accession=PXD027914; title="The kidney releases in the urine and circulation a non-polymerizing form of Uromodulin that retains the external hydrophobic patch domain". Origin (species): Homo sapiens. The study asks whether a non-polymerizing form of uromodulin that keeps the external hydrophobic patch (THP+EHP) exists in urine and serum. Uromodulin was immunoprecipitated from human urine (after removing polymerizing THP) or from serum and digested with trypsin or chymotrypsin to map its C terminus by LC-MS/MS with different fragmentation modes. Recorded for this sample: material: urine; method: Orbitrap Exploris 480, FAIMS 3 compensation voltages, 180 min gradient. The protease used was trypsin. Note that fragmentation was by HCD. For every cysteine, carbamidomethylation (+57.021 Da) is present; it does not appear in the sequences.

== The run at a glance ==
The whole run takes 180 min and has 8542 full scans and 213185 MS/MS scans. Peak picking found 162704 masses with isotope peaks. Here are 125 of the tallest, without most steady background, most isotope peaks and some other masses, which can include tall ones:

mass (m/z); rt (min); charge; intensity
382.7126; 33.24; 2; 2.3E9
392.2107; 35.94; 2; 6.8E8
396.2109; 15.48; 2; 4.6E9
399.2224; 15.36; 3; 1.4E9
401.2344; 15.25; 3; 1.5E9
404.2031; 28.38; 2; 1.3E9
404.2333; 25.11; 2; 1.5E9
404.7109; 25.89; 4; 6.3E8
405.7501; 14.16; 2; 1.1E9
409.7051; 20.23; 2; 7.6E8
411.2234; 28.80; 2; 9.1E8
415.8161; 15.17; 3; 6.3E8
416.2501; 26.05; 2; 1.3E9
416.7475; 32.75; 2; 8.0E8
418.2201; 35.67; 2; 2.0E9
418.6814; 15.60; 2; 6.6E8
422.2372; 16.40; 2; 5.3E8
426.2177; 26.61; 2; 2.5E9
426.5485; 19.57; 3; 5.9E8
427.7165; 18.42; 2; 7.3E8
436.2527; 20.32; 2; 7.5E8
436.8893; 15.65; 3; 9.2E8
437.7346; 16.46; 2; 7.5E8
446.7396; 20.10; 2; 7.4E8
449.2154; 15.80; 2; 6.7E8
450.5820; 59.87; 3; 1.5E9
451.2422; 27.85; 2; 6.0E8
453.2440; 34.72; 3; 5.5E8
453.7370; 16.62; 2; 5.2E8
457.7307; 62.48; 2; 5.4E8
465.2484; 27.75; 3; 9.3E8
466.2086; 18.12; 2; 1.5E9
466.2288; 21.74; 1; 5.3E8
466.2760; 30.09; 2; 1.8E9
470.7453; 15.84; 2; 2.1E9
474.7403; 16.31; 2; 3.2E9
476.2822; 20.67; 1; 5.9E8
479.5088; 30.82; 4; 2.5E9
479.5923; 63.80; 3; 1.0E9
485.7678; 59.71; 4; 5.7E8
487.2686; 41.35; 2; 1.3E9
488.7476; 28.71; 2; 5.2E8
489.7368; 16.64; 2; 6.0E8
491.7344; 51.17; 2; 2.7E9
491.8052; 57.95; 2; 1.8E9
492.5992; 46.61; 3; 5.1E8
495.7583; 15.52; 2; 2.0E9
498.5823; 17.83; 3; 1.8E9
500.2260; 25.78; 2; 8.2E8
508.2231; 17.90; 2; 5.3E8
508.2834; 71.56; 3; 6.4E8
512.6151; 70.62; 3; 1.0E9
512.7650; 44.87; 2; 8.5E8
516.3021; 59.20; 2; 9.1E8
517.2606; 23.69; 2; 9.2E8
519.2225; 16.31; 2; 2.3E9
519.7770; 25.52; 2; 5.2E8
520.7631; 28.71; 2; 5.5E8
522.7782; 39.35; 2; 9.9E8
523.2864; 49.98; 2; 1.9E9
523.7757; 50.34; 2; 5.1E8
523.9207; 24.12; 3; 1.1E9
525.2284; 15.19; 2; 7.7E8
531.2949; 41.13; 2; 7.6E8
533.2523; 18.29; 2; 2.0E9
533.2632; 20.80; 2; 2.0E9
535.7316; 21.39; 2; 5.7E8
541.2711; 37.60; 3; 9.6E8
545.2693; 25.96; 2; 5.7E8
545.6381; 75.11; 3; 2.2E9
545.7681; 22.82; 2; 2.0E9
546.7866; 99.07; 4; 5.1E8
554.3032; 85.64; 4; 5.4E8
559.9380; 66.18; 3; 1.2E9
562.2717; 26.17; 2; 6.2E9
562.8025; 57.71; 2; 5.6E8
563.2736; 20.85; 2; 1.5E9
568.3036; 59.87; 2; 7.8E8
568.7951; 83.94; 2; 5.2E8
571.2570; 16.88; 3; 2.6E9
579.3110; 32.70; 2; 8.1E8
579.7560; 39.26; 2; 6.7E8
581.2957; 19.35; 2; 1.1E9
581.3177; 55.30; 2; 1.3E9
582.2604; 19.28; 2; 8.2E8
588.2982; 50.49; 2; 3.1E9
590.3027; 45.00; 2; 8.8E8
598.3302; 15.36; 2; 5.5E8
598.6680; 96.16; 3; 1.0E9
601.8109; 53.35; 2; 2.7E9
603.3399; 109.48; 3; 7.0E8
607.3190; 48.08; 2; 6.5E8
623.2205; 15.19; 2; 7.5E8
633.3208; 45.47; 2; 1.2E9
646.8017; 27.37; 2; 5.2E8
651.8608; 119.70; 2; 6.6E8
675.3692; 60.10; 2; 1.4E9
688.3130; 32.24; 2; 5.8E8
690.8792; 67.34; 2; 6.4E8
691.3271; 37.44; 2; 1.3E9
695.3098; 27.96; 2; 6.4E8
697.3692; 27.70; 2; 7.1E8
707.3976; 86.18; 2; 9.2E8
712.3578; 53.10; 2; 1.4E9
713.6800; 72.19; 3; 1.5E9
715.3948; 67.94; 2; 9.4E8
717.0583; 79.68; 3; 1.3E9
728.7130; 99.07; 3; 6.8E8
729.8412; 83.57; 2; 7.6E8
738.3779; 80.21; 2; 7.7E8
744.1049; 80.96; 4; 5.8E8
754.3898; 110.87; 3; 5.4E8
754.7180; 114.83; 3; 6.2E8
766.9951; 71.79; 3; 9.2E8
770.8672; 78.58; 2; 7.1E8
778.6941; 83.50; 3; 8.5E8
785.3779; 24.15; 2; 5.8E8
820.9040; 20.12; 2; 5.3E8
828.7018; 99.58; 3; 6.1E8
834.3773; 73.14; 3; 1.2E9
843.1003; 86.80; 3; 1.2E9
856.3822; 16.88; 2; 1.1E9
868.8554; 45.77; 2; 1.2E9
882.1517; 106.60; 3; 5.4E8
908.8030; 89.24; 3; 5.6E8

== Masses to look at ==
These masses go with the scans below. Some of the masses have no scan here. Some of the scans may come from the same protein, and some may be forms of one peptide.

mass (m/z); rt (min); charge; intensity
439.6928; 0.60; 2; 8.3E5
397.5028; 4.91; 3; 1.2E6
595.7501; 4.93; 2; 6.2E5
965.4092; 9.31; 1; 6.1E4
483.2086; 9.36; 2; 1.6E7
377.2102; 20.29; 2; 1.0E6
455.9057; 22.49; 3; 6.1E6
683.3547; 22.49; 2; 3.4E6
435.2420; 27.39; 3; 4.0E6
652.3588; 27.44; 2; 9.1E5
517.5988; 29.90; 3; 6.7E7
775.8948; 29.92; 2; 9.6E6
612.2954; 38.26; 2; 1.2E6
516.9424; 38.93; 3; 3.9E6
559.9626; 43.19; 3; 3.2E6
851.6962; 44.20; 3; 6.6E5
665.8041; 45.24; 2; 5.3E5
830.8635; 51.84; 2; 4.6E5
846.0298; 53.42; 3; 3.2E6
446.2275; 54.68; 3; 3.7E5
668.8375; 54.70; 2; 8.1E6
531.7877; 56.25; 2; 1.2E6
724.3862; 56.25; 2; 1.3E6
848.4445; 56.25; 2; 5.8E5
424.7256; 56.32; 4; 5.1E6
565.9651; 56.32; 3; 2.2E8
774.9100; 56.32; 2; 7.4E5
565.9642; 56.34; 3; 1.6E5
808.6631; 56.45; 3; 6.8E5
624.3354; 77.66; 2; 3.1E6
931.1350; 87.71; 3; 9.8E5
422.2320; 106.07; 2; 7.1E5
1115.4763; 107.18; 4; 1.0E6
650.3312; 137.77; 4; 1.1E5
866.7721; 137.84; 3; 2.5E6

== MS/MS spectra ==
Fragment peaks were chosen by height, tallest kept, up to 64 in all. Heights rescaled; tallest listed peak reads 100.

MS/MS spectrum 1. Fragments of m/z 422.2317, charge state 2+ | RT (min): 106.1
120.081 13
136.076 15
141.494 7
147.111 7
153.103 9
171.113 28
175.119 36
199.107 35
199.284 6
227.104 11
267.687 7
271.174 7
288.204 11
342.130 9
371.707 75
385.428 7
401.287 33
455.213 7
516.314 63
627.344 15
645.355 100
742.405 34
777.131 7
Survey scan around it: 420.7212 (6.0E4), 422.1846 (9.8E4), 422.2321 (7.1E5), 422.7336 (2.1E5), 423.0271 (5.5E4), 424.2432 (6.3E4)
Peak assignments:
  175.119 y1
  288.204 y2
  401.287 y3
  516.314 y4
  645.355 y5
  742.405 y6
  371.707 y6++
  199.107 b2
  271.174 y2-NH3
  627.344 y5-H2O
  171.113 a2
  227.104 PE internal
  342.130 PED internal
  455.213 PEDI internal
Candidate: TPEDILR (0.99)
From: Thrombospondin-1 (THBS1, P07996) (or a close relative)

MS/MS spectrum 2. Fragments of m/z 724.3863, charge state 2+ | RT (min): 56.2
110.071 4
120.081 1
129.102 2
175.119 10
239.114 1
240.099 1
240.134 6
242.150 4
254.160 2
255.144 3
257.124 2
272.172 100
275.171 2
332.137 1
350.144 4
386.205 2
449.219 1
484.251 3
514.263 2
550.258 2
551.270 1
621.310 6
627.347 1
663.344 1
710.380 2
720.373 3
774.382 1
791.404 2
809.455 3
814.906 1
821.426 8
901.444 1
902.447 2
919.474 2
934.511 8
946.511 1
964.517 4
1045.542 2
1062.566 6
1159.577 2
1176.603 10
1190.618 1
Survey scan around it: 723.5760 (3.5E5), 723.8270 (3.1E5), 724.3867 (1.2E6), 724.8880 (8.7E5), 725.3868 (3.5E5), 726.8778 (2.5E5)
Peak assignments:
  175.119 y1
  272.172 y2
  484.251 y4
  621.310 y5
  720.373 y6
  821.426 y7
  934.511 y8
  1062.566 y9
  1190.618 y10
  386.205 b4
  514.263 b5
  627.347 b6
  964.517 b9
  1176.603 b11
  254.160 y2-H2O
  255.144 y2-NH3
  1045.542 y9-NH3
  240.134 b3-H2O
  710.380 b7-H2O
  809.455 b8-H2O
  946.511 b9-H2O
  1159.577 b11-NH3
  242.150 LQ internal
  257.124 QQ internal
  350.144 HPD internal
  110.071 H immonium
Candidate: GSLQQLTVHPDPR (0.99)
From: Collagen alpha-1(XV) chain (COL15A1, P39059)

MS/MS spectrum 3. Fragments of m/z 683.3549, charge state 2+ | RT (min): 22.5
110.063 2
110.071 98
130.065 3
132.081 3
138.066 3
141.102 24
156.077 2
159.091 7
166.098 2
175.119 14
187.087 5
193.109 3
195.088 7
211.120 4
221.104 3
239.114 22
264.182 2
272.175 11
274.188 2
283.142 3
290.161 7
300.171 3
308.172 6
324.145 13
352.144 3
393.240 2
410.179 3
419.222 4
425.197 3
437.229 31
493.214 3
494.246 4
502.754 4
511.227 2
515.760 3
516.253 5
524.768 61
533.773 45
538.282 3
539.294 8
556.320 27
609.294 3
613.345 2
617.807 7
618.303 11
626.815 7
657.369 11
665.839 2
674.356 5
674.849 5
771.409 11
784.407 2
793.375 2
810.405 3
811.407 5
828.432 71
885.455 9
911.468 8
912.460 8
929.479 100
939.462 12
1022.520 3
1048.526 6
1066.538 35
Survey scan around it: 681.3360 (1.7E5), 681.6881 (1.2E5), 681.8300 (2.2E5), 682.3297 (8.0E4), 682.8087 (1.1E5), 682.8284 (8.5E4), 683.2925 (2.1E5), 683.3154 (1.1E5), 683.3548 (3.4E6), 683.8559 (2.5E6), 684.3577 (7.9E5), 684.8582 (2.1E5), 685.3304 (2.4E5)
Peak assignments:
  175.119 y1
  274.188 y2
  556.320 y5
  657.369 y6
  771.409 y7
  828.432 y8
  929.479 y9
  1066.538 y10
  533.773 y10++
  626.815 y11++
  300.171 b2
  437.229 b3
  538.282 b4
  539.294 y5-NH3
  811.407 y8-NH3
  911.468 y9-H2O
  912.460 y9-NH3
  1048.526 y10-H2O
  524.768 y10-H2O++
  617.807 y11-H2O++
  618.303 y11-NH3++
  419.222 b3-H2O
  272.175 a2
  674.356 parent-H2O++
  211.120 HT-CO internal
  221.104 HT-H2O internal
  239.114 HT internal
  283.142 PGQ internal
  324.145 WH internal
  410.179 HTGN internal
  110.071 H immonium
  159.091 W immonium
Candidate: LWHTGNTPGQVR (0.99)
From: Thrombospondin-1 (THBS1, P07996) (or a close relative)

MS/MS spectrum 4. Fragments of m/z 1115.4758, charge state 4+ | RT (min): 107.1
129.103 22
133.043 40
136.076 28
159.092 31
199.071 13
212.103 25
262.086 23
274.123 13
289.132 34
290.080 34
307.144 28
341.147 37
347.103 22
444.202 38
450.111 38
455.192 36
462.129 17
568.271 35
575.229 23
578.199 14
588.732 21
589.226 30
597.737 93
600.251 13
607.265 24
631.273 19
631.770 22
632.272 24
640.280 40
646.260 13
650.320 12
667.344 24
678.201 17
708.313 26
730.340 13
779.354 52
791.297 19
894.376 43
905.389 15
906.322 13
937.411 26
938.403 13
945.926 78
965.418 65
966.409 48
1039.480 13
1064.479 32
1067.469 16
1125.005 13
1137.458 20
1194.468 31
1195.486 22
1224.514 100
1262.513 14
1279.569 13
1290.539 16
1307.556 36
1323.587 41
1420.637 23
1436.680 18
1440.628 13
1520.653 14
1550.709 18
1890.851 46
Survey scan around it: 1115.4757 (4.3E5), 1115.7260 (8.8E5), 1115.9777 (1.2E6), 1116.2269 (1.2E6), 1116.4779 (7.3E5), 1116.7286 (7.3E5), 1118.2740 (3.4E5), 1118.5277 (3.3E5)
Peak assignments:
  307.144 y2
  444.202 y3
  607.265 y4
  708.313 y5
  779.354 y6
  894.376 y7
  965.418 y8
  1064.479 y9
  1224.514 y10
  1323.587 y11
  1436.680 y12
  1550.709 y13
  1890.851 y16
  945.926 y16++
  1067.469 y18++
  1125.005 y19++
  290.080 b2
  450.111 b3
  578.199 b4
  1137.458 b10
  1194.468 b11
  597.737 b11++
  1307.556 b12
  1420.637 b13
  129.103 y1-H2O
  289.132 y2-H2O
  937.411 y16-NH3++
  588.732 b11-H2O++
  589.226 b11-NH3++
  1290.539 b12-NH3
  133.043 a1
  262.086 a2
  212.103 PN internal
  274.123 IC internal
  341.147 PNE internal
  347.103 CGE internal
  455.192 PNEN internal
  462.129 CGED internal
  568.271 PNENL internal
  667.344 PNENLV internal
  136.076 Y immonium
  159.092 W immonium
Candidate: CECKPGYAGNGIICGEDTDLDGWPNENLVCVAN(deam)ATYHCK (0.99)
From: Thrombospondin-1 (THBS1, P07996)

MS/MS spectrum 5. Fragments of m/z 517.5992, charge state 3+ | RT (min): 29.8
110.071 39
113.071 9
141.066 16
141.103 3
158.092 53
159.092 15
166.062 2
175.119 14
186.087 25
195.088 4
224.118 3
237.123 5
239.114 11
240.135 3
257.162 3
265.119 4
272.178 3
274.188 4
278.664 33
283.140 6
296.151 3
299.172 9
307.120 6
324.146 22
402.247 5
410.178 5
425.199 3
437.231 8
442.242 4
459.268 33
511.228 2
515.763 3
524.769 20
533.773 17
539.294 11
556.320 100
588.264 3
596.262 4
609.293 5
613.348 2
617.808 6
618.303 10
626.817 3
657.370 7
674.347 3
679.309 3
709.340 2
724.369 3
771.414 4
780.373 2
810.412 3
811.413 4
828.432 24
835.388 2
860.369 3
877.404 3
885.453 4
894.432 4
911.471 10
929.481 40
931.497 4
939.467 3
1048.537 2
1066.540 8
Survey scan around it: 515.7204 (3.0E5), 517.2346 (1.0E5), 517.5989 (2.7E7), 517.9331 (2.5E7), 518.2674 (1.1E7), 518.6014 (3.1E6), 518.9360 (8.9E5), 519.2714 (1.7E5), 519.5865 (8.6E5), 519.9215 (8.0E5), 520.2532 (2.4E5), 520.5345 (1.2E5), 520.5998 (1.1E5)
Against scan 3, this peptide measures about 185.08 Da heavier. Shared peaks include that scan's y5, y6, y7, y8, y9, y10, y10++ and y11++.
Peak assignments:
  175.119 y1
  274.188 y2
  402.247 y3
  459.268 y4
  556.320 y5
  278.664 y5++
  657.370 y6
  771.414 y7
  828.432 y8
  929.481 y9
  1066.540 y10
  533.773 y10++
  626.817 y11++
  186.087 b2
  299.172 b3
  780.373 b7
  257.162 y2-NH3
  442.242 y4-NH3
  539.294 y5-NH3
  811.413 y8-NH3
  911.471 y9-H2O
  1048.537 y10-H2O
  524.769 y10-H2O++
  617.808 y11-H2O++
  618.303 y11-NH3++
  674.347 y12-H2O++
  877.404 b8-NH3
  158.092 a2
  239.114 HT internal
  283.140 PGQ internal
  296.151 WH-CO internal
  324.146 WH internal
  410.178 HTGN internal
  437.231 LWH internal
  110.071 H immonium
  159.092 W immonium
Candidate: NALWHTGNTPGQVR (0.99)
From: Thrombospondin-1 (THBS1, P07996) (or a close relative)

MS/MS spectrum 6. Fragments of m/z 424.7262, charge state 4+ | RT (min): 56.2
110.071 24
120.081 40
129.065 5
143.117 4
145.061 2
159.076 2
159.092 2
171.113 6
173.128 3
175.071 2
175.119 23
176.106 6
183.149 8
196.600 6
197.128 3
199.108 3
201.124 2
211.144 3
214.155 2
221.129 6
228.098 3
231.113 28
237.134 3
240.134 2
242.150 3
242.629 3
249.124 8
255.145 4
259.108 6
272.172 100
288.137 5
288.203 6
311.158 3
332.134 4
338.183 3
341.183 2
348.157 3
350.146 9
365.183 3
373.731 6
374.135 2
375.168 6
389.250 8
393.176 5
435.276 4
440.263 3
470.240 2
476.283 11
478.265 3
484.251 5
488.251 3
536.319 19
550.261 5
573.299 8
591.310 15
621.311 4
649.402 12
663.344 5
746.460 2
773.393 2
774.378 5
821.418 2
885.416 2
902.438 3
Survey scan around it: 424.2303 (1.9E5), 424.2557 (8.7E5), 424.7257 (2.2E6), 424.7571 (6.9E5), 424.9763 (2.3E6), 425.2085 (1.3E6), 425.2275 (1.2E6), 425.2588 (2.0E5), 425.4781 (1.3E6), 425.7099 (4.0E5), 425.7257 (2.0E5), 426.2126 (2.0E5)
Compared with scan 2, the neutral mass is about 248.12 Da heavier. The peaks in common include scan 2's y1, y2, y4, y5 and y7.
Peak assignments:
  175.119 y1
  272.172 y2
  484.251 y4
  242.629 y4++
  621.311 y5
  311.158 y5++
  821.418 y7
  249.124 b2
  393.176 b4
  255.145 y2-NH3
  231.113 b2-H2O
  288.137 b3-H2O
  375.168 b4-H2O
  488.251 b5-H2O
  221.129 a2
  365.183 a4
  145.061 GS internal
  159.076 TG internal
  173.128 SL-CO internal
  201.124 SL internal
  214.155 LQ-CO internal
  237.134 VH internal
  242.150 LQ internal
  338.183 TVH internal
  350.146 HPD internal
  110.071 H immonium
  120.081 F immonium
Candidate: FTGSLQQLTVHPDPR (0.99)
From: Collagen alpha-1(XV) chain (COL15A1, P39059)

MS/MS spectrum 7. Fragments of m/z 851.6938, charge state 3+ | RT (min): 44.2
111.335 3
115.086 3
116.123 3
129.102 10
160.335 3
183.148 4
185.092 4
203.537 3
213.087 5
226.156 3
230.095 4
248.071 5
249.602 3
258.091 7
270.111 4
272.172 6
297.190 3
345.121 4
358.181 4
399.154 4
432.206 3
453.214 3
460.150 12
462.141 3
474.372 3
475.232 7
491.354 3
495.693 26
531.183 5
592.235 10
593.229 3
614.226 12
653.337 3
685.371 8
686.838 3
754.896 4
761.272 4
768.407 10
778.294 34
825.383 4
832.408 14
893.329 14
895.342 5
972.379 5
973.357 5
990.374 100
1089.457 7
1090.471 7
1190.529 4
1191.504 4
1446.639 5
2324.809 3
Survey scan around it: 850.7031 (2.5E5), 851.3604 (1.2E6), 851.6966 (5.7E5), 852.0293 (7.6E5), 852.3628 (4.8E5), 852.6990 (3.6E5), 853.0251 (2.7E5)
Peak assignments:
  272.172 y2
  432.206 y3
  592.235 y4
  778.294 y6
  893.329 y7
  990.374 y8
  495.693 y8++
  1089.457 y9
  475.232 b4
  685.371 b6
  832.408 b7
  761.272 y6-NH3
  972.379 y8-H2O
  973.357 y8-NH3
  297.190 b3-H2O
  768.407 b7-CH4SO
  185.092 PD-CO internal
  213.087 PD internal
  230.095 CP-CO internal
  248.071 SC internal
  258.091 CP internal
  270.111 PDG internal
  345.121 SCP internal
  358.181 PIM(ox) internal
  399.154 PDGE internal
  460.150 PCSN(deam) internal
Candidate: KVSCPIM(ox)PCSN(deam)ATVPDGECCPR via the M+1 peak (0.90)
From: Thrombospondin-1 (THBS1, P07996)

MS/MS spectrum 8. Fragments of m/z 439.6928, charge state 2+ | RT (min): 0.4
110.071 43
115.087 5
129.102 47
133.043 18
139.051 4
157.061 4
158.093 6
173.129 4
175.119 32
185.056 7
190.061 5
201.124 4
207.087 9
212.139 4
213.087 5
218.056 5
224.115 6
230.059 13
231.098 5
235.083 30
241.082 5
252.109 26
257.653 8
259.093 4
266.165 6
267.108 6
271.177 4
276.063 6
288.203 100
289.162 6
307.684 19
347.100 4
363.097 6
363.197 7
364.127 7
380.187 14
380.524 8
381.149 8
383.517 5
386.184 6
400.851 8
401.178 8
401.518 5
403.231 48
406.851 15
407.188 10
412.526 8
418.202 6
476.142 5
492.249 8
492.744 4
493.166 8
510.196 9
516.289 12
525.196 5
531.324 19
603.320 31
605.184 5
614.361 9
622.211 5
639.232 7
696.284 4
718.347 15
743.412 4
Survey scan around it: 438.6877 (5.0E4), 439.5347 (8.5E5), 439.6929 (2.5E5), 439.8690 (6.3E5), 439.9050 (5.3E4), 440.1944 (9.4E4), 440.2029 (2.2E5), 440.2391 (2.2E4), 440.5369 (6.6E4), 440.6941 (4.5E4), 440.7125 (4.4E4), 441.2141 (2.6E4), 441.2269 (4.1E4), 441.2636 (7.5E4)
Peak assignments:
  175.119 y1
  289.162 y2
  516.289 y4
  603.320 y5
  718.347 y6
  276.063 b2
  363.097 b3
  158.093 y1-NH3
  133.043 a1
Candidate: CDSLNNR (0.95)
From: Thrombospondin-1 (THBS1, P07996)

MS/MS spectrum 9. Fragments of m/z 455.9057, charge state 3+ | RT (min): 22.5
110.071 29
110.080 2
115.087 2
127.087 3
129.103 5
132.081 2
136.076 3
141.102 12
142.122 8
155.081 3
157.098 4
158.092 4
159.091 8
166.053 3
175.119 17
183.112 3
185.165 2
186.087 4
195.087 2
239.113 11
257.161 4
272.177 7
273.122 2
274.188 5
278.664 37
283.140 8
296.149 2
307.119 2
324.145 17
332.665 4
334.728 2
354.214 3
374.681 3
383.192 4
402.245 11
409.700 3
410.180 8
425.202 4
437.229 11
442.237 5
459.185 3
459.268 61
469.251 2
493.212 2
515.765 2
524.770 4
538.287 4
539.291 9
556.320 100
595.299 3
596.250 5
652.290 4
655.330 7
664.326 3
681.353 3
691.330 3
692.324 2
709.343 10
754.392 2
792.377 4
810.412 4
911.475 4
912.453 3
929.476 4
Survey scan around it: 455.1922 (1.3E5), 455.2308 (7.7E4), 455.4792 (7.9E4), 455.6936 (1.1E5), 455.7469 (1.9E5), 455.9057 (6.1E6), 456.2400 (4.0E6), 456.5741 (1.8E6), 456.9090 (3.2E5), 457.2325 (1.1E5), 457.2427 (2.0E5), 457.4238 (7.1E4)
The same neutral mass as scan 3, in a different charge state and at about the same time. Recurring here: scan 3's b3, y1, y2, y5 and y9.
Peak assignments:
  175.119 y1
  274.188 y2
  402.245 y3
  459.268 y4
  556.320 y5
  278.664 y5++
  929.476 y9
  437.229 b3
  595.299 b5
  709.343 b6
  158.092 y1-NH3
  257.161 y2-NH3
  442.237 y4-NH3
  539.291 y5-NH3
  911.475 y9-H2O
  912.453 y9-NH3
  524.770 y10-H2O++
  691.330 b6-H2O
  792.377 b7-H2O
  272.177 a2
  127.087 PG-CO internal
  155.081 PG internal
  186.087 GQ internal
  239.113 HT internal
  273.122 TGN internal
  283.140 PGQ internal
  296.149 WH-CO internal
  324.145 WH internal
  410.180 HTGN internal
  110.071 H immonium
  159.091 W immonium
Candidate: LWHTGNTPGQVR (0.99)
From: Thrombospondin-1 (THBS1, P07996) (or a close relative)

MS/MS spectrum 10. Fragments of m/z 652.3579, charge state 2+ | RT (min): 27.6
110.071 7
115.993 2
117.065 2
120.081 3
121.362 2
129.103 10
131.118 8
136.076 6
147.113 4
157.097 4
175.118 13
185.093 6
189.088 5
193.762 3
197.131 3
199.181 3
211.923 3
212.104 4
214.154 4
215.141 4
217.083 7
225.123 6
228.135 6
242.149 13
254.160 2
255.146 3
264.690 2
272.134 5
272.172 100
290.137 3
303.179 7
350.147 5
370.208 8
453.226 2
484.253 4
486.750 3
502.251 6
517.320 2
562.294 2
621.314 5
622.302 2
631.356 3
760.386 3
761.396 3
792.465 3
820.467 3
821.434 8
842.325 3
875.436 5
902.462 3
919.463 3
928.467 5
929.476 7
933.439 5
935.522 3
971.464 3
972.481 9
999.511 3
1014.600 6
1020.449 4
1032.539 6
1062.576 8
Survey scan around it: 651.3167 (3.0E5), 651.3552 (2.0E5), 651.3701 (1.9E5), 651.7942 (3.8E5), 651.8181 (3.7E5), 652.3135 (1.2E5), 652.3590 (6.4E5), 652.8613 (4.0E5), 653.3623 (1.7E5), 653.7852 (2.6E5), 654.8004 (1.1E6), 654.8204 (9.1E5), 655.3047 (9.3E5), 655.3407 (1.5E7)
Compared with scan 2, the neutral mass is about 144.06 Da lighter. Shared peaks include scan 2's y1, y2, y4, y5, y7 and y9. Shifted by that mass: scan 2's b4 to 242.149 (b2 here), b5 to 370.208 (b3 here), b9 to 820.467 (b7 here), b11 to 1032.539 (b9 here).
Peak assignments:
  175.118 y1
  272.172 y2
  484.253 y4
  621.314 y5
  821.434 y7
  1062.576 y9
  242.149 b2
  370.208 b3
  820.467 b7
  1032.539 b9
  254.160 y2-H2O
  255.146 y2-NH3
  225.123 b2-NH3
  214.154 a2
  215.141 LT internal
  350.147 HPD internal
  110.071 H immonium
Candidate: LQQLTVHPDPR (0.99)
From: Collagen alpha-1(XV) chain (COL15A1, P39059)

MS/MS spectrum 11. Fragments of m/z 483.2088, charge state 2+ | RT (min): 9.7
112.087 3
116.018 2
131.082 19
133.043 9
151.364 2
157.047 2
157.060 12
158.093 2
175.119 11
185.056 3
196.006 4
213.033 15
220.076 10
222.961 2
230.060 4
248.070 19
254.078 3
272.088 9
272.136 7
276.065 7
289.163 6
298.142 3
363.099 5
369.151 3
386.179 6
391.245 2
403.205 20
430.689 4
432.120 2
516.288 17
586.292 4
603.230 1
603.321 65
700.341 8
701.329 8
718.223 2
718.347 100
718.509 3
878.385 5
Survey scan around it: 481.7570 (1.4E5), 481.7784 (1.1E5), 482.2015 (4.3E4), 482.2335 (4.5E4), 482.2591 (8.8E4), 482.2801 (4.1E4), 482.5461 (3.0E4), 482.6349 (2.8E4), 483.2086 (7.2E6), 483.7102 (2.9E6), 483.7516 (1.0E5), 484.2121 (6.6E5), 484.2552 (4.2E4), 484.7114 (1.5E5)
Compared with scan 8, this peptide measures about 87.03 Da heavier. Shared peaks include scan 8's y1, y2, y4, y5 and y6. Shifted by that mass: scan 8's b2 to 363.099 (b3 here).
Peak assignments:
  175.119 y1
  289.163 y2
  403.205 y3
  516.288 y4
  603.321 y5
  718.347 y6
  878.385 y7
  248.070 b2
  363.099 b3
  158.093 y1-NH3
  272.136 y2-NH3
  386.179 y3-NH3
  586.292 y5-NH3
  700.341 y6-H2O
  701.329 y6-NH3
  430.689 y7-H2O++
  230.060 b2-H2O
  432.120 b4-H2O
  220.076 a2
  276.065 CD internal
  112.087 R-NH3 immonium
  133.043 C(cam) immonium
Candidate: SCDSLNNR (0.99)
From: Thrombospondin-1 (THBS1, P07996)

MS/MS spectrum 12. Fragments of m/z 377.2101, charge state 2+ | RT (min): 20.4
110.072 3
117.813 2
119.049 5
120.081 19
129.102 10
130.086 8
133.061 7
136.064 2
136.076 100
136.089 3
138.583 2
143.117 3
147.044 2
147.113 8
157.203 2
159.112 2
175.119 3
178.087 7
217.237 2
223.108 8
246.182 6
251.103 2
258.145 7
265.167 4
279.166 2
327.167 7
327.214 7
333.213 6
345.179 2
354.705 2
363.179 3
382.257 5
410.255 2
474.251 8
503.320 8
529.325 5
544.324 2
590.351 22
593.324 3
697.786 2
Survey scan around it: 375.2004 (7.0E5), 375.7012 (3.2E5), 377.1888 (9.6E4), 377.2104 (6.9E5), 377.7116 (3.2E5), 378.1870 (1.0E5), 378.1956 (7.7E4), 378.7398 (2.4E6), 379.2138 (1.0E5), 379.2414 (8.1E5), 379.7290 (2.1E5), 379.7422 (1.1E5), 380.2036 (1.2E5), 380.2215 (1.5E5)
Peak assignments:
  147.113 y1
  246.182 y2
  333.213 y3
  503.320 y5
  590.351 y6
  251.103 b2
  129.102 y1-H2O
  130.086 y1-NH3
  223.108 a2
  258.145 SGL internal
  345.179 SGLS internal
  136.076 Y immonium
Candidate: YSGLSVK (0.98)
From: Thrombospondin-1 (THBS1, P07996)

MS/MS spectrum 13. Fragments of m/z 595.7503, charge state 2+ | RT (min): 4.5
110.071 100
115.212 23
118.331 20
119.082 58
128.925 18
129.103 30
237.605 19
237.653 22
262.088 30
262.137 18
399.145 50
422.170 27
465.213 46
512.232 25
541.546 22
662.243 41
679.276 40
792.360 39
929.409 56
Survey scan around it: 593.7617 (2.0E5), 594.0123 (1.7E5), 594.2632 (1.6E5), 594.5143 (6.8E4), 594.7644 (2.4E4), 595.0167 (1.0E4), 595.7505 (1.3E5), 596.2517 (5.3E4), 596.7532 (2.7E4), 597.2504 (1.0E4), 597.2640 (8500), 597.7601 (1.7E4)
Peak assignments:
  262.137 y2
  422.170 y3
  679.276 y5
  792.360 y6
  929.409 y7
  465.213 y7++
  262.088 b2
  399.145 b3
  512.232 b4
  129.103 y1-H2O
  662.243 y5-NH3
  110.071 H immonium
Candidate: TCHIQECDK (0.99)
From: Thrombospondin-1 (THBS1, P07996)

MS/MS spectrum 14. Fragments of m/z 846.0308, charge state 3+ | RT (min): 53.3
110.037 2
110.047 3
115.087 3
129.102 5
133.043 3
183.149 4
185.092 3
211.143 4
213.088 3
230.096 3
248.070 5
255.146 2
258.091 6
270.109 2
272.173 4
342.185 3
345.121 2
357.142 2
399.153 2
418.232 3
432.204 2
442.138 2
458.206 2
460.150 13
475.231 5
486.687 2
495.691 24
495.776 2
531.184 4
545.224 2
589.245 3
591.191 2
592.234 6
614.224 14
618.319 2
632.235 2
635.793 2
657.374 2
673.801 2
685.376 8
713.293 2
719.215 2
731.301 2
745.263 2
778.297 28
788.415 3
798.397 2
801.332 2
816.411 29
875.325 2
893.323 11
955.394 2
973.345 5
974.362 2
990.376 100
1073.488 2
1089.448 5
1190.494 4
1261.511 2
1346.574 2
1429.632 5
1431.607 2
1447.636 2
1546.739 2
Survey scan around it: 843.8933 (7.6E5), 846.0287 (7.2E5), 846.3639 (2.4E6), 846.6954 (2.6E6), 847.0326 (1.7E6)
Peak assignments:
  272.173 y2
  432.204 y3
  592.234 y4
  778.297 y6
  893.323 y7
  990.376 y8
  495.691 y8++
  1089.448 y9
  545.224 y9++
  1190.494 y10
  1261.511 y11
  475.231 b4
  685.376 b6
  816.411 b7
  1073.488 b9
  1346.574 b12
  673.801 b12++
  1447.636 b13
  255.146 y2-NH3
  875.325 y7-H2O
  973.345 y8-NH3
  486.687 y8-H2O++
  211.143 b2-NH3
  458.206 b4-NH3
  798.397 b7-H2O
  1429.632 b13-H2O
  657.374 a6
  788.415 a7
  185.092 PD-CO internal
  213.088 PD internal
  230.096 CP-CO internal
  248.070 SC internal
  258.091 CP internal
  270.109 PDG internal
  342.185 PIM internal
  345.121 SCP internal
  399.153 PDGE internal
  460.150 PCSN(deam) internal
  531.184 PCSN(deam)A internal
  632.235 PCSN(deam)AT internal
  719.215 PDGECC internal
  133.043 C(cam) immonium
Candidate: KVSCPIMPCSN(deam)ATVPDGECCPR (0.95)
From: Thrombospondin-1 (THBS1, P07996)

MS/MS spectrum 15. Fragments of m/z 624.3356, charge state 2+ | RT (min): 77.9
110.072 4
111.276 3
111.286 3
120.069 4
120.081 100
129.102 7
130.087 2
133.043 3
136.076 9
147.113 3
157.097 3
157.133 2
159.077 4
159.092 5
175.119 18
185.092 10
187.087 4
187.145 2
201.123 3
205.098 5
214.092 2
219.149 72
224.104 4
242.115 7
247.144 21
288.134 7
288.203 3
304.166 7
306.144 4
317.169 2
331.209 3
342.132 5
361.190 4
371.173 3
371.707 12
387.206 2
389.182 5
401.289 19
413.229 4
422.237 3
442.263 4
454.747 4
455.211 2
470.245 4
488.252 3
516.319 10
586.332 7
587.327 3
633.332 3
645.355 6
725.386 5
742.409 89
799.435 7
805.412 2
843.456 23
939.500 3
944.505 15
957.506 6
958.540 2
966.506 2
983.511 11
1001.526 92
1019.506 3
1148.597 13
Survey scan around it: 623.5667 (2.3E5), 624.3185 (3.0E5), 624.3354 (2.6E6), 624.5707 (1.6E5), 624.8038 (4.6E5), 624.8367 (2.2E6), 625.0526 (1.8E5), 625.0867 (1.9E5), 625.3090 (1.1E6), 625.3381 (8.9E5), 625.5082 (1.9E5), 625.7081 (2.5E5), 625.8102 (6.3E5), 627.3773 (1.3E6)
Relative to scan 1, the neutral mass is about 404.21 Da heavier. Shared peaks include scan 1's y1, y2, y3, y4, y5, y6 and y6++.
Peak assignments:
  175.119 y1
  288.203 y2
  401.289 y3
  516.319 y4
  645.355 y5
  742.409 y6
  371.707 y6++
  843.456 y7
  422.237 y7++
  944.505 y8
  1001.526 y9
  1148.597 y10
  247.144 b2
  304.166 b3
  725.386 y6-NH3
  413.229 y7-H2O++
  983.511 y9-H2O
  387.206 b4-H2O
  488.252 b5-H2O
  219.149 a2
  159.077 GT internal
  205.098 FG internal
  288.134 FGT-H2O internal
  306.144 FGT internal
  342.132 PED internal
  455.211 PEDI internal
  120.081 F immonium
Candidate: VFGTTPEDILR (0.99)
From: Thrombospondin-1 (THBS1, P07996)

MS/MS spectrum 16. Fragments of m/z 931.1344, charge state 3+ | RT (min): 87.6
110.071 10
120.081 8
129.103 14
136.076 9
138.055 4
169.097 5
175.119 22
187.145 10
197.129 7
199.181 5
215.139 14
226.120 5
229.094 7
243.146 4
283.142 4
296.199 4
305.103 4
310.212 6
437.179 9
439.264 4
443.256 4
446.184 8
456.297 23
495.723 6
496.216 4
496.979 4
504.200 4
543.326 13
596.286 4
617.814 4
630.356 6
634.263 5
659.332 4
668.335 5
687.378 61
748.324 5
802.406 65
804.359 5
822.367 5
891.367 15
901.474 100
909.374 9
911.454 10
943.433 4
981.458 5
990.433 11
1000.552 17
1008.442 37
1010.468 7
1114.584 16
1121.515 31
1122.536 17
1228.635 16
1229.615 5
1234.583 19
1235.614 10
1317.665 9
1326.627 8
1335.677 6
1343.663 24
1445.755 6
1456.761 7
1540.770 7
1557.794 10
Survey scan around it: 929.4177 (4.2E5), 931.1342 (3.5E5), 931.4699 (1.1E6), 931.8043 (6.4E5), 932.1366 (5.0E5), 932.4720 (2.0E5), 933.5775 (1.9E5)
Peak assignments:
  175.119 y1
  456.297 y4
  543.326 y5
  630.356 y6
  687.378 y7
  802.406 y8
  901.474 y9
  1000.552 y10
  1114.584 y11
  1228.635 y12
  1343.663 y13
  1456.761 y14
  1557.794 y15
  243.146 b2
  634.263 b6
  909.374 b9
  1008.442 b10
  1121.515 b11
  617.814 b12++
  1335.677 b13
  668.335 b13++
  439.264 y4-NH3
  1326.627 y13-NH3
  1540.770 y15-NH3
  226.120 b2-NH3
  283.142 b3-NH3
  891.367 b9-H2O
  446.184 b9-H2O++
  990.433 b10-H2O
  495.723 b10-H2O++
  496.216 b10-NH3++
  1317.665 b13-H2O
  659.332 b13-H2O++
  169.097 PA internal
  187.145 LT-CO internal
  197.129 LT-H2O internal
  215.139 LT internal
  229.094 NN internal
Candidate: NKGCSSSTSVLLTLDNNVVN(deam)GSSPAIR (0.98)
From: Thrombospondin-1 (THBS1, P07996)

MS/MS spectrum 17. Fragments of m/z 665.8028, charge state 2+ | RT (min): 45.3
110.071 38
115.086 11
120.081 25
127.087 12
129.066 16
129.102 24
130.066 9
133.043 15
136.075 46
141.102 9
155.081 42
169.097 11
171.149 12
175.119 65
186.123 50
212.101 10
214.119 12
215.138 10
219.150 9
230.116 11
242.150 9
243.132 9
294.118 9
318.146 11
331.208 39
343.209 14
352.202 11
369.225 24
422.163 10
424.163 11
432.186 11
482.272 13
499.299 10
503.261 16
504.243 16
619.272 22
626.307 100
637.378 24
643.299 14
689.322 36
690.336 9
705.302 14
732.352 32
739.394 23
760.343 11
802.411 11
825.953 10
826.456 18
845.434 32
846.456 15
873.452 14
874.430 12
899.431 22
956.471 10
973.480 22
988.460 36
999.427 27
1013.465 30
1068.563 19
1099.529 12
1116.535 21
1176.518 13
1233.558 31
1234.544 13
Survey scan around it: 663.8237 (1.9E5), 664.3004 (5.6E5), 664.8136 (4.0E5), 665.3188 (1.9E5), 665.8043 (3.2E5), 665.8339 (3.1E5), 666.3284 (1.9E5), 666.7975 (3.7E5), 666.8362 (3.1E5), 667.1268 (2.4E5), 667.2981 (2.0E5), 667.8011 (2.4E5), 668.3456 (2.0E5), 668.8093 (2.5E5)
Peak assignments:
  175.119 y1
  369.225 y3
  626.307 y5
  739.394 y6
  899.431 y7
  1013.465 y8
  1176.518 y9
  1233.558 y10
  155.081 b2
  318.146 b3
  432.186 b4
  705.302 b6
  352.202 y3-NH3
  127.087 a2
  133.043 C(cam) immonium
  136.075 Y immonium
Candidate: PGYNCLPCPPR (0.99)
From: Thrombospondin-1 (THBS1, P07996)

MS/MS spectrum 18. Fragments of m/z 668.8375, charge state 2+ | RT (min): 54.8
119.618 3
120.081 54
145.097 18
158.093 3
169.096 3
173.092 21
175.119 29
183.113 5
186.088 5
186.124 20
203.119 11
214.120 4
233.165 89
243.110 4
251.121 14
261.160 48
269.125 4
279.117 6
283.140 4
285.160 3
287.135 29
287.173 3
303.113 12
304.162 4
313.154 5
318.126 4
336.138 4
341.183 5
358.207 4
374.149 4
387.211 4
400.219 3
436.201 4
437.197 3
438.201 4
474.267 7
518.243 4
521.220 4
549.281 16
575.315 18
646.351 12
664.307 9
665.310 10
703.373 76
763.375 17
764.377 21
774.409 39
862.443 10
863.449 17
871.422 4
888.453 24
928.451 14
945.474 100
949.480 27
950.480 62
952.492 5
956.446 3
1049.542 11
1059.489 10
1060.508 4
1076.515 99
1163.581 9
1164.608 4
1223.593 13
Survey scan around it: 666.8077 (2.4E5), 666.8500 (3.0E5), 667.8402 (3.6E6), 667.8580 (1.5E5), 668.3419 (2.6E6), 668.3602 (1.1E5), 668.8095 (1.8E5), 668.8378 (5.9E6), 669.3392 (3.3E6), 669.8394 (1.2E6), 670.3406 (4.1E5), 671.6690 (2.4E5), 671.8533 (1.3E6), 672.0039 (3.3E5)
Peak assignments:
  175.119 y1
  304.162 y2
  474.267 y4
  575.315 y5
  646.351 y6
  703.373 y7
  774.409 y8
  888.453 y9
  945.474 y10
  1076.515 y11
  1223.593 y12
  261.160 b2
  158.093 y1-NH3
  287.135 y2-NH3
  400.219 y3-NH3
  871.422 y9-NH3
  928.451 y10-NH3
  1059.489 y11-NH3
  233.165 a2
  145.097 AT-CO internal
  173.092 AT internal
  186.088 NA internal
  243.110 GNA internal
  251.121 FM-CO internal
  279.117 FM internal
  303.113 MGN internal
  336.138 FMG internal
  374.149 MGNA internal
  120.081 F immonium
Candidate: IFMGNAGATGLER (0.99)
From: Collagen alpha-1(XV) chain (COL15A1, P39059)

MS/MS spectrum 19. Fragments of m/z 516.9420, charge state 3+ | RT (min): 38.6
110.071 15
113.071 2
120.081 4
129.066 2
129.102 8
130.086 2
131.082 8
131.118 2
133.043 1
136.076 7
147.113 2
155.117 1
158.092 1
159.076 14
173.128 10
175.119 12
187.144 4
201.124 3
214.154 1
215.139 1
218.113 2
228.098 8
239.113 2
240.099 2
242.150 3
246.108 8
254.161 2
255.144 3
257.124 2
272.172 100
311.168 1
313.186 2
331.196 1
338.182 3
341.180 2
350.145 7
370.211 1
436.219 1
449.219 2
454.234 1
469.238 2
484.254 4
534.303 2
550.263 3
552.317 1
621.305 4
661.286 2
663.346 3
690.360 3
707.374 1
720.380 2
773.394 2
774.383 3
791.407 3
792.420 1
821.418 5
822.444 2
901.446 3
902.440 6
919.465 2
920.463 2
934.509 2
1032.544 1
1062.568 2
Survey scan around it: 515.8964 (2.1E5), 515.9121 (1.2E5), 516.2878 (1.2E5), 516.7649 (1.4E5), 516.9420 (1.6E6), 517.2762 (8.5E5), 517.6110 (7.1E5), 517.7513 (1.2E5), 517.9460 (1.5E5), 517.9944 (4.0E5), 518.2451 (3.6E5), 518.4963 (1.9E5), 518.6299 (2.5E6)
Against scan 2, this peptide measures about 101.05 Da heavier. Shared peaks include that scan's y1, y2, y4, y5, y6, y7, y8 and y9.
Peak assignments:
  175.119 y1
  272.172 y2
  484.254 y4
  621.305 y5
  720.380 y6
  821.418 y7
  934.509 y8
  1062.568 y9
  159.076 b2
  246.108 b3
  158.092 y1-NH3
  254.161 y2-H2O
  255.144 y2-NH3
  228.098 b3-H2O
  341.180 b4-H2O
  469.238 b5-H2O
  131.082 a2
  218.113 a3
  173.128 SL-CO internal
  187.144 LT-CO internal
  201.124 SL internal
  214.154 LQ-CO internal
  215.139 LT internal
  242.150 LQ internal
  257.124 QQ internal
  338.182 TVH internal
  350.145 HPD internal
  370.211 LQQ internal
  110.071 H immonium
Candidate: TGSLQQLTVHPDPR (0.99)
From: Collagen alpha-1(XV) chain (COL15A1, P39059)

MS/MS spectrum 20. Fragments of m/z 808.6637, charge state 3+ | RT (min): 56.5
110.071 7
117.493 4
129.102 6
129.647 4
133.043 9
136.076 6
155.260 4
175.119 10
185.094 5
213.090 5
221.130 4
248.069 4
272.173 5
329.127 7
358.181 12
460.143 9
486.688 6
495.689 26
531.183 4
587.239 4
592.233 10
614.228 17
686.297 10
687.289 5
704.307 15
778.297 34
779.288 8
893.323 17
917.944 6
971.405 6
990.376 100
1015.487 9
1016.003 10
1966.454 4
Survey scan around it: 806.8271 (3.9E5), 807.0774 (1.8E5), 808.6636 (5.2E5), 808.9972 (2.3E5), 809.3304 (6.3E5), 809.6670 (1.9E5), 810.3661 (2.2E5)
Relative to scan 14, this peptide measures about 112.10 Da lighter. Shared peaks include scan 14's y2, y4, y6, y7, y8 and y8++. Moved by the same mass: that scan's b7 to 704.307 (b6 here).
Peak assignments:
  175.119 y1
  272.173 y2
  592.233 y4
  778.297 y6
  893.323 y7
  990.376 y8
  495.689 y8++
  704.307 b6
  486.688 y8-H2O++
  587.239 y10-NH3++
  329.127 b3-H2O
  686.297 b6-H2O
  248.069 SC internal
  358.181 PIM(ox) internal
  531.183 PCSN(deam)A internal
  133.043 C(cam) immonium
Candidate: VSCPIM(ox)PCSN(deam)ATVPDGECCPR (0.90)
From: Thrombospondin-1 (THBS1, P07996)

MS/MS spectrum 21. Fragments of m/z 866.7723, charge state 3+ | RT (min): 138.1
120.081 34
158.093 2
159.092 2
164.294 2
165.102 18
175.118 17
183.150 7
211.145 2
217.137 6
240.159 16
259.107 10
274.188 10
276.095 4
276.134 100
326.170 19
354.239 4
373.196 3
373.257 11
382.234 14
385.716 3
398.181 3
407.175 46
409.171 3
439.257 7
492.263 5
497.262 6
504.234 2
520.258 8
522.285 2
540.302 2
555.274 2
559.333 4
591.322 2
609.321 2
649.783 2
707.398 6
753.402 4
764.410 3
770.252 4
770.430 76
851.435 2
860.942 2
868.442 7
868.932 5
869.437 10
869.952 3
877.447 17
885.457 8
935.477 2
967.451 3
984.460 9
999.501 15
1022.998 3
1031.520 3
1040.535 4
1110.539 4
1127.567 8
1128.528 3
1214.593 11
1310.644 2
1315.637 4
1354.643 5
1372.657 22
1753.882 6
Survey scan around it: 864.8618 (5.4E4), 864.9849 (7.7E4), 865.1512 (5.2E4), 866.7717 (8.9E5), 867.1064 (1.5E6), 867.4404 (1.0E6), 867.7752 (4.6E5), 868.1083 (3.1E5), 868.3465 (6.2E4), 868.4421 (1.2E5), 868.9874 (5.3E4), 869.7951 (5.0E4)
Peak assignments:
  175.118 y1
  274.188 y2
  373.257 y3
  559.333 y4
  770.430 y6
  385.716 y6++
  885.457 y7
  999.501 y8
  1127.567 y9
  1214.593 y10
  1315.637 y11
  1372.657 y12
  158.093 y1-NH3
  753.402 y6-NH3
  1110.539 y9-NH3
  555.274 y9-H2O++
  1354.643 y12-H2O
  492.263 b8-H2O++
  183.150 IP-CO internal
  211.145 IP internal
  276.134 FQ internal
  326.170 PLD internal
  398.181 PNW internal
  407.175 FQM internal
  439.257 IPLD internal
  520.258 FQMI internal
  120.081 F immonium
  159.092 W immonium
Candidate: RFQMIPLDPKGTSQNDPNWVVR (0.90)
From: Thrombospondin-1 (THBS1, P07996)

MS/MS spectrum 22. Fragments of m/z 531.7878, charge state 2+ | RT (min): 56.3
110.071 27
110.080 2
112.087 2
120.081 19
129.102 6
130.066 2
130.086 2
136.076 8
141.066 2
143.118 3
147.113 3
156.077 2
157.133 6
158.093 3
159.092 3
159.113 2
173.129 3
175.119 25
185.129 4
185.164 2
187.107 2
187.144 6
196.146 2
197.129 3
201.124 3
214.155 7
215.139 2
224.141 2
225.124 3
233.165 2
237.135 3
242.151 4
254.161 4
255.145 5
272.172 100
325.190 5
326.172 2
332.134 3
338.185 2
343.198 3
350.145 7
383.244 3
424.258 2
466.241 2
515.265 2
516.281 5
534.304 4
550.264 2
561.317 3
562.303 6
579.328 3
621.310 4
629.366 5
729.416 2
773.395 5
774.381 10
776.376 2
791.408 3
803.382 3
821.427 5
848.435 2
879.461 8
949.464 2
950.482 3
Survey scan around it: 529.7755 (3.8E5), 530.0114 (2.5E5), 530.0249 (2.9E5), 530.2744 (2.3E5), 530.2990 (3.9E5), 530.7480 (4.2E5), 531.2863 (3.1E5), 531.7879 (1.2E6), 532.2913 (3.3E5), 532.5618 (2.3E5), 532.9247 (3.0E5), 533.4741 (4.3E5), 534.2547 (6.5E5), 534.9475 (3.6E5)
Compared with scan 10, this peptide measures about 241.14 Da lighter. Shared peaks include that scan's y1, y2, y5 and y7. Shifted by that mass: scan 10's b7 to 579.328 (b5 here), b9 to 791.408 (b7 here).
Peak assignments:
  175.119 y1
  272.172 y2
  621.310 y5
  821.427 y7
  242.151 b2
  343.198 b3
  579.328 b5
  791.408 b7
  158.093 y1-NH3
  254.161 y2-H2O
  255.145 y2-NH3
  466.241 y4-H2O
  224.141 b2-H2O
  225.124 b2-NH3
  325.190 b3-H2O
  326.172 b3-NH3
  424.258 b4-H2O
  561.317 b5-H2O
  562.303 b5-NH3
  773.395 b7-H2O
  774.381 b7-NH3
  214.155 a2
  173.129 TV-CO internal
  187.144 LT-CO internal
  197.129 LT-H2O internal
  201.124 TV internal
  215.139 LT internal
  237.135 VH internal
  338.185 TVH internal
  350.145 HPD internal
  110.071 H immonium
  112.087 R-NH3 immonium
Candidate: QLTVHPDPR (0.99)
From: Collagen alpha-1(XV) chain (COL15A1, P39059)

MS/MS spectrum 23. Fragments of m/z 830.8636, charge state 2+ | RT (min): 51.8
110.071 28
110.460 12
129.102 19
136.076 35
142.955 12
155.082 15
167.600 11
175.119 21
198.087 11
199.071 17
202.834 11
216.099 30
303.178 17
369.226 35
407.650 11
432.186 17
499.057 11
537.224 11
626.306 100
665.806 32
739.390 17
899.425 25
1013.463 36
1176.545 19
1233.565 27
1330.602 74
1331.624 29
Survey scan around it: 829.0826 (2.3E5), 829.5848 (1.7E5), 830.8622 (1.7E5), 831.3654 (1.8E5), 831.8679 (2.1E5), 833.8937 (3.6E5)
Relative to scan 17, this peptide measures about 330.12 Da heavier. The peaks in common include scan 17's y1, y3, y5, y6, y7, y8 and y10.
Peak assignments:
  175.119 y1
  369.226 y3
  626.306 y5
  739.390 y6
  899.425 y7
  1013.463 y8
  1176.545 y9
  1233.565 y10
  1330.602 y11
  665.806 y11++
  216.099 b2
  198.087 b2-H2O
  199.071 b2-NH3
  155.082 PG internal
  432.186 PGYN internal
  136.076 Y immonium
Candidate: NTDPGYNCLPCPPR (0.99)
From: Thrombospondin-1 (THBS1, P07996)

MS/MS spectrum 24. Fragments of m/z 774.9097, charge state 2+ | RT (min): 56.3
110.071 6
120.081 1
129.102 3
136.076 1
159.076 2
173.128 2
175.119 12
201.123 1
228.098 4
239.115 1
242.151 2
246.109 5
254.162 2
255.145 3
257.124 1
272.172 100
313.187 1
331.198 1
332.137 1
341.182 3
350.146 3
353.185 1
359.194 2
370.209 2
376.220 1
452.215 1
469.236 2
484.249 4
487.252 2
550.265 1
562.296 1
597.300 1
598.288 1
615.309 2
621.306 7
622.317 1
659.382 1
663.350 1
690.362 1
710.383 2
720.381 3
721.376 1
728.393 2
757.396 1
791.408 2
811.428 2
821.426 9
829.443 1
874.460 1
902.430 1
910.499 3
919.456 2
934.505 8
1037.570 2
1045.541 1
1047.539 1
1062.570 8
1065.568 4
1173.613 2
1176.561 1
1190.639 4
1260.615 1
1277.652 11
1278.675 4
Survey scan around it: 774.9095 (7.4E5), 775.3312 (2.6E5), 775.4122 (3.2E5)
Same neutral mass as scan 19, at another charge, but 18 min later. Recurring here: that scan's y1, y2, y4, y5, y6, y7, y8 and y9.
Peak assignments:
  175.119 y1
  272.172 y2
  484.249 y4
  621.306 y5
  720.381 y6
  821.426 y7
  934.505 y8
  1062.570 y9
  1190.639 y10
  159.076 b2
  246.109 b3
  359.194 b4
  487.252 b5
  615.309 b6
  728.393 b7
  829.443 b8
  1065.568 b10
  1277.652 b12
  254.162 y2-H2O
  255.145 y2-NH3
  1045.541 y9-NH3
  1173.613 y10-NH3
  228.098 b3-H2O
  341.182 b4-H2O
  469.236 b5-H2O
  597.300 b6-H2O
  598.288 b6-NH3
  710.383 b7-H2O
  811.428 b8-H2O
  910.499 b9-H2O
  1260.615 b12-NH3
  331.198 a4
  1037.570 a10
  173.128 SL-CO internal
  201.123 SL internal
  242.151 LQ internal
  257.124 QQ internal
  350.146 HPD internal
  370.209 LQQ internal
  110.071 H immonium
Candidate: TGSLQQLTVHPDPR (0.99)
From: Collagen alpha-1(XV) chain (COL15A1, P39059)

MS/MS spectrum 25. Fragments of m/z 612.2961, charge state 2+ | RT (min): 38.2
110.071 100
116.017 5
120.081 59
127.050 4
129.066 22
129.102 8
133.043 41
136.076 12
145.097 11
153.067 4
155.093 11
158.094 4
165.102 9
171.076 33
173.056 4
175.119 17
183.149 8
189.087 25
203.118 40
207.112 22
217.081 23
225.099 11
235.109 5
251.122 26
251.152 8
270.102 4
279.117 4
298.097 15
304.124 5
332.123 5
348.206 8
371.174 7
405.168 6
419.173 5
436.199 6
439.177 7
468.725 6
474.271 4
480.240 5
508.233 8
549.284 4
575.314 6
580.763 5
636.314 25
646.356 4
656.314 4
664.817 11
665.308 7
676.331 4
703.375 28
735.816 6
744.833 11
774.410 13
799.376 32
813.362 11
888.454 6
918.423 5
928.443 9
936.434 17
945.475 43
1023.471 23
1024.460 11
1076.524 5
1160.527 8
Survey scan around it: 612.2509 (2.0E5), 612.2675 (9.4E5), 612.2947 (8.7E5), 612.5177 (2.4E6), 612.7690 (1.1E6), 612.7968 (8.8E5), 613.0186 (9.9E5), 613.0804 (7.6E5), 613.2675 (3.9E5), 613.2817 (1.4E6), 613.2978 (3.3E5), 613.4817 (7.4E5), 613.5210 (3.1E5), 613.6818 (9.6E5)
Against scan 18, this peptide measures about 113.08 Da lighter. Shared peaks include scan 18's y4, y5, y6, y7, y8, y9, y10 and y11.
Peak assignments:
  175.119 y1
  474.271 y4
  575.314 y5
  646.356 y6
  703.375 y7
  774.410 y8
  888.454 y9
  945.475 y10
  1076.524 y11
  279.117 b2
  158.094 y1-NH3
  928.443 y10-NH3
  251.122 a2
  120.081 F immonium
Candidate: FMGNAGATGLER (0.99)
From: Collagen alpha-1(XV) chain (COL15A1, P39059)

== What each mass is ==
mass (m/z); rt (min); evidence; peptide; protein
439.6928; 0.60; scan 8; CDSLNNR; THBS1
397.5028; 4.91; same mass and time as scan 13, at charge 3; TCHIQECDK; THBS1
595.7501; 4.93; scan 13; TCHIQECDK; THBS1
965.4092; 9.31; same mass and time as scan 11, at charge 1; SCDSLNNR; THBS1
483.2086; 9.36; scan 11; SCDSLNNR; THBS1
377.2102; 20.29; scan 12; YSGLSVK; THBS1
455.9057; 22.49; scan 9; LWHTGNTPGQVR; THBS1 (or a close relative)
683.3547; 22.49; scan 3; LWHTGNTPGQVR; THBS1 (or a close relative)
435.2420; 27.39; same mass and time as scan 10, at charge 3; LQQLTVHPDPR; COL15A1
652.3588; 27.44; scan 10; LQQLTVHPDPR; COL15A1
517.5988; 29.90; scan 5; NALWHTGNTPGQVR; THBS1 (or a close relative)
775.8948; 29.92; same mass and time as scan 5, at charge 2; NALWHTGNTPGQVR; THBS1 (or a close relative)
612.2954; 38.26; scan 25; FMGNAGATGLER; COL15A1
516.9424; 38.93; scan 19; TGSLQQLTVHPDPR; COL15A1
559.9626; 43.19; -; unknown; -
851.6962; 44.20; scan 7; KVSCPIM(ox)PCSN(deam)ATVPDGECCPR via the M+1 peak; THBS1
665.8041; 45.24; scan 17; PGYNCLPCPPR; THBS1
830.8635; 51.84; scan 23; NTDPGYNCLPCPPR; THBS1
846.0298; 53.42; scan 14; KVSCPIMPCSN(deam)ATVPDGECCPR; THBS1
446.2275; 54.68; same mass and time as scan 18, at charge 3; IFMGNAGATGLER; COL15A1
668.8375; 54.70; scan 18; IFMGNAGATGLER; COL15A1
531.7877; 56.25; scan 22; QLTVHPDPR; COL15A1
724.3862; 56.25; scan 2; GSLQQLTVHPDPR; COL15A1
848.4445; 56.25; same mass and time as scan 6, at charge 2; FTGSLQQLTVHPDPR; COL15A1
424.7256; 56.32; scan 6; FTGSLQQLTVHPDPR; COL15A1
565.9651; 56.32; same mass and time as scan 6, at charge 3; FTGSLQQLTVHPDPR; COL15A1
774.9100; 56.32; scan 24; TGSLQQLTVHPDPR; COL15A1
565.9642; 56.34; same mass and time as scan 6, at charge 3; FTGSLQQLTVHPDPR; COL15A1
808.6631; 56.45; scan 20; VSCPIM(ox)PCSN(deam)ATVPDGECCPR; THBS1
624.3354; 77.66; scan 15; VFGTTPEDILR; THBS1
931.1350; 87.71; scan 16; NKGCSSSTSVLLTLDNNVVN(deam)GSSPAIR; THBS1
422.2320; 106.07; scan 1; TPEDILR; THBS1 (or a close relative)
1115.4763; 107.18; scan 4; CECKPGYAGNGIICGEDTDLDGWPNENLVCVAN(deam)ATYHCK; THBS1
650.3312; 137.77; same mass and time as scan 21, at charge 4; RFQMIPLDPKGTSQNDPNWVVR; THBS1
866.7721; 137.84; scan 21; RFQMIPLDPKGTSQNDPNWVVR; THBS1

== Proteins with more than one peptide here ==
- Scans 1, 3, 4, 5, 7, 8, 9, 11, 12, 13, 14, 15, 16, 17, 20, 21 and 23: 15 peptides of Thrombospondin-1 (THBS1, P07996). These scans cover residues 218-255, 350-371, 405-412, 422-430, 610-623, 676-714, 959-980, 1058-1064 and 1078-1091 of its 1170 residues. 3 of the peptides could also come from a close relative.
- Scans 2, 6, 10, 18, 19, 22, 24 and 25: 7 peptides of Collagen alpha-1(XV) chain (COL15A1, P39059). These scans cover residues 202-229 of its 1388 residues.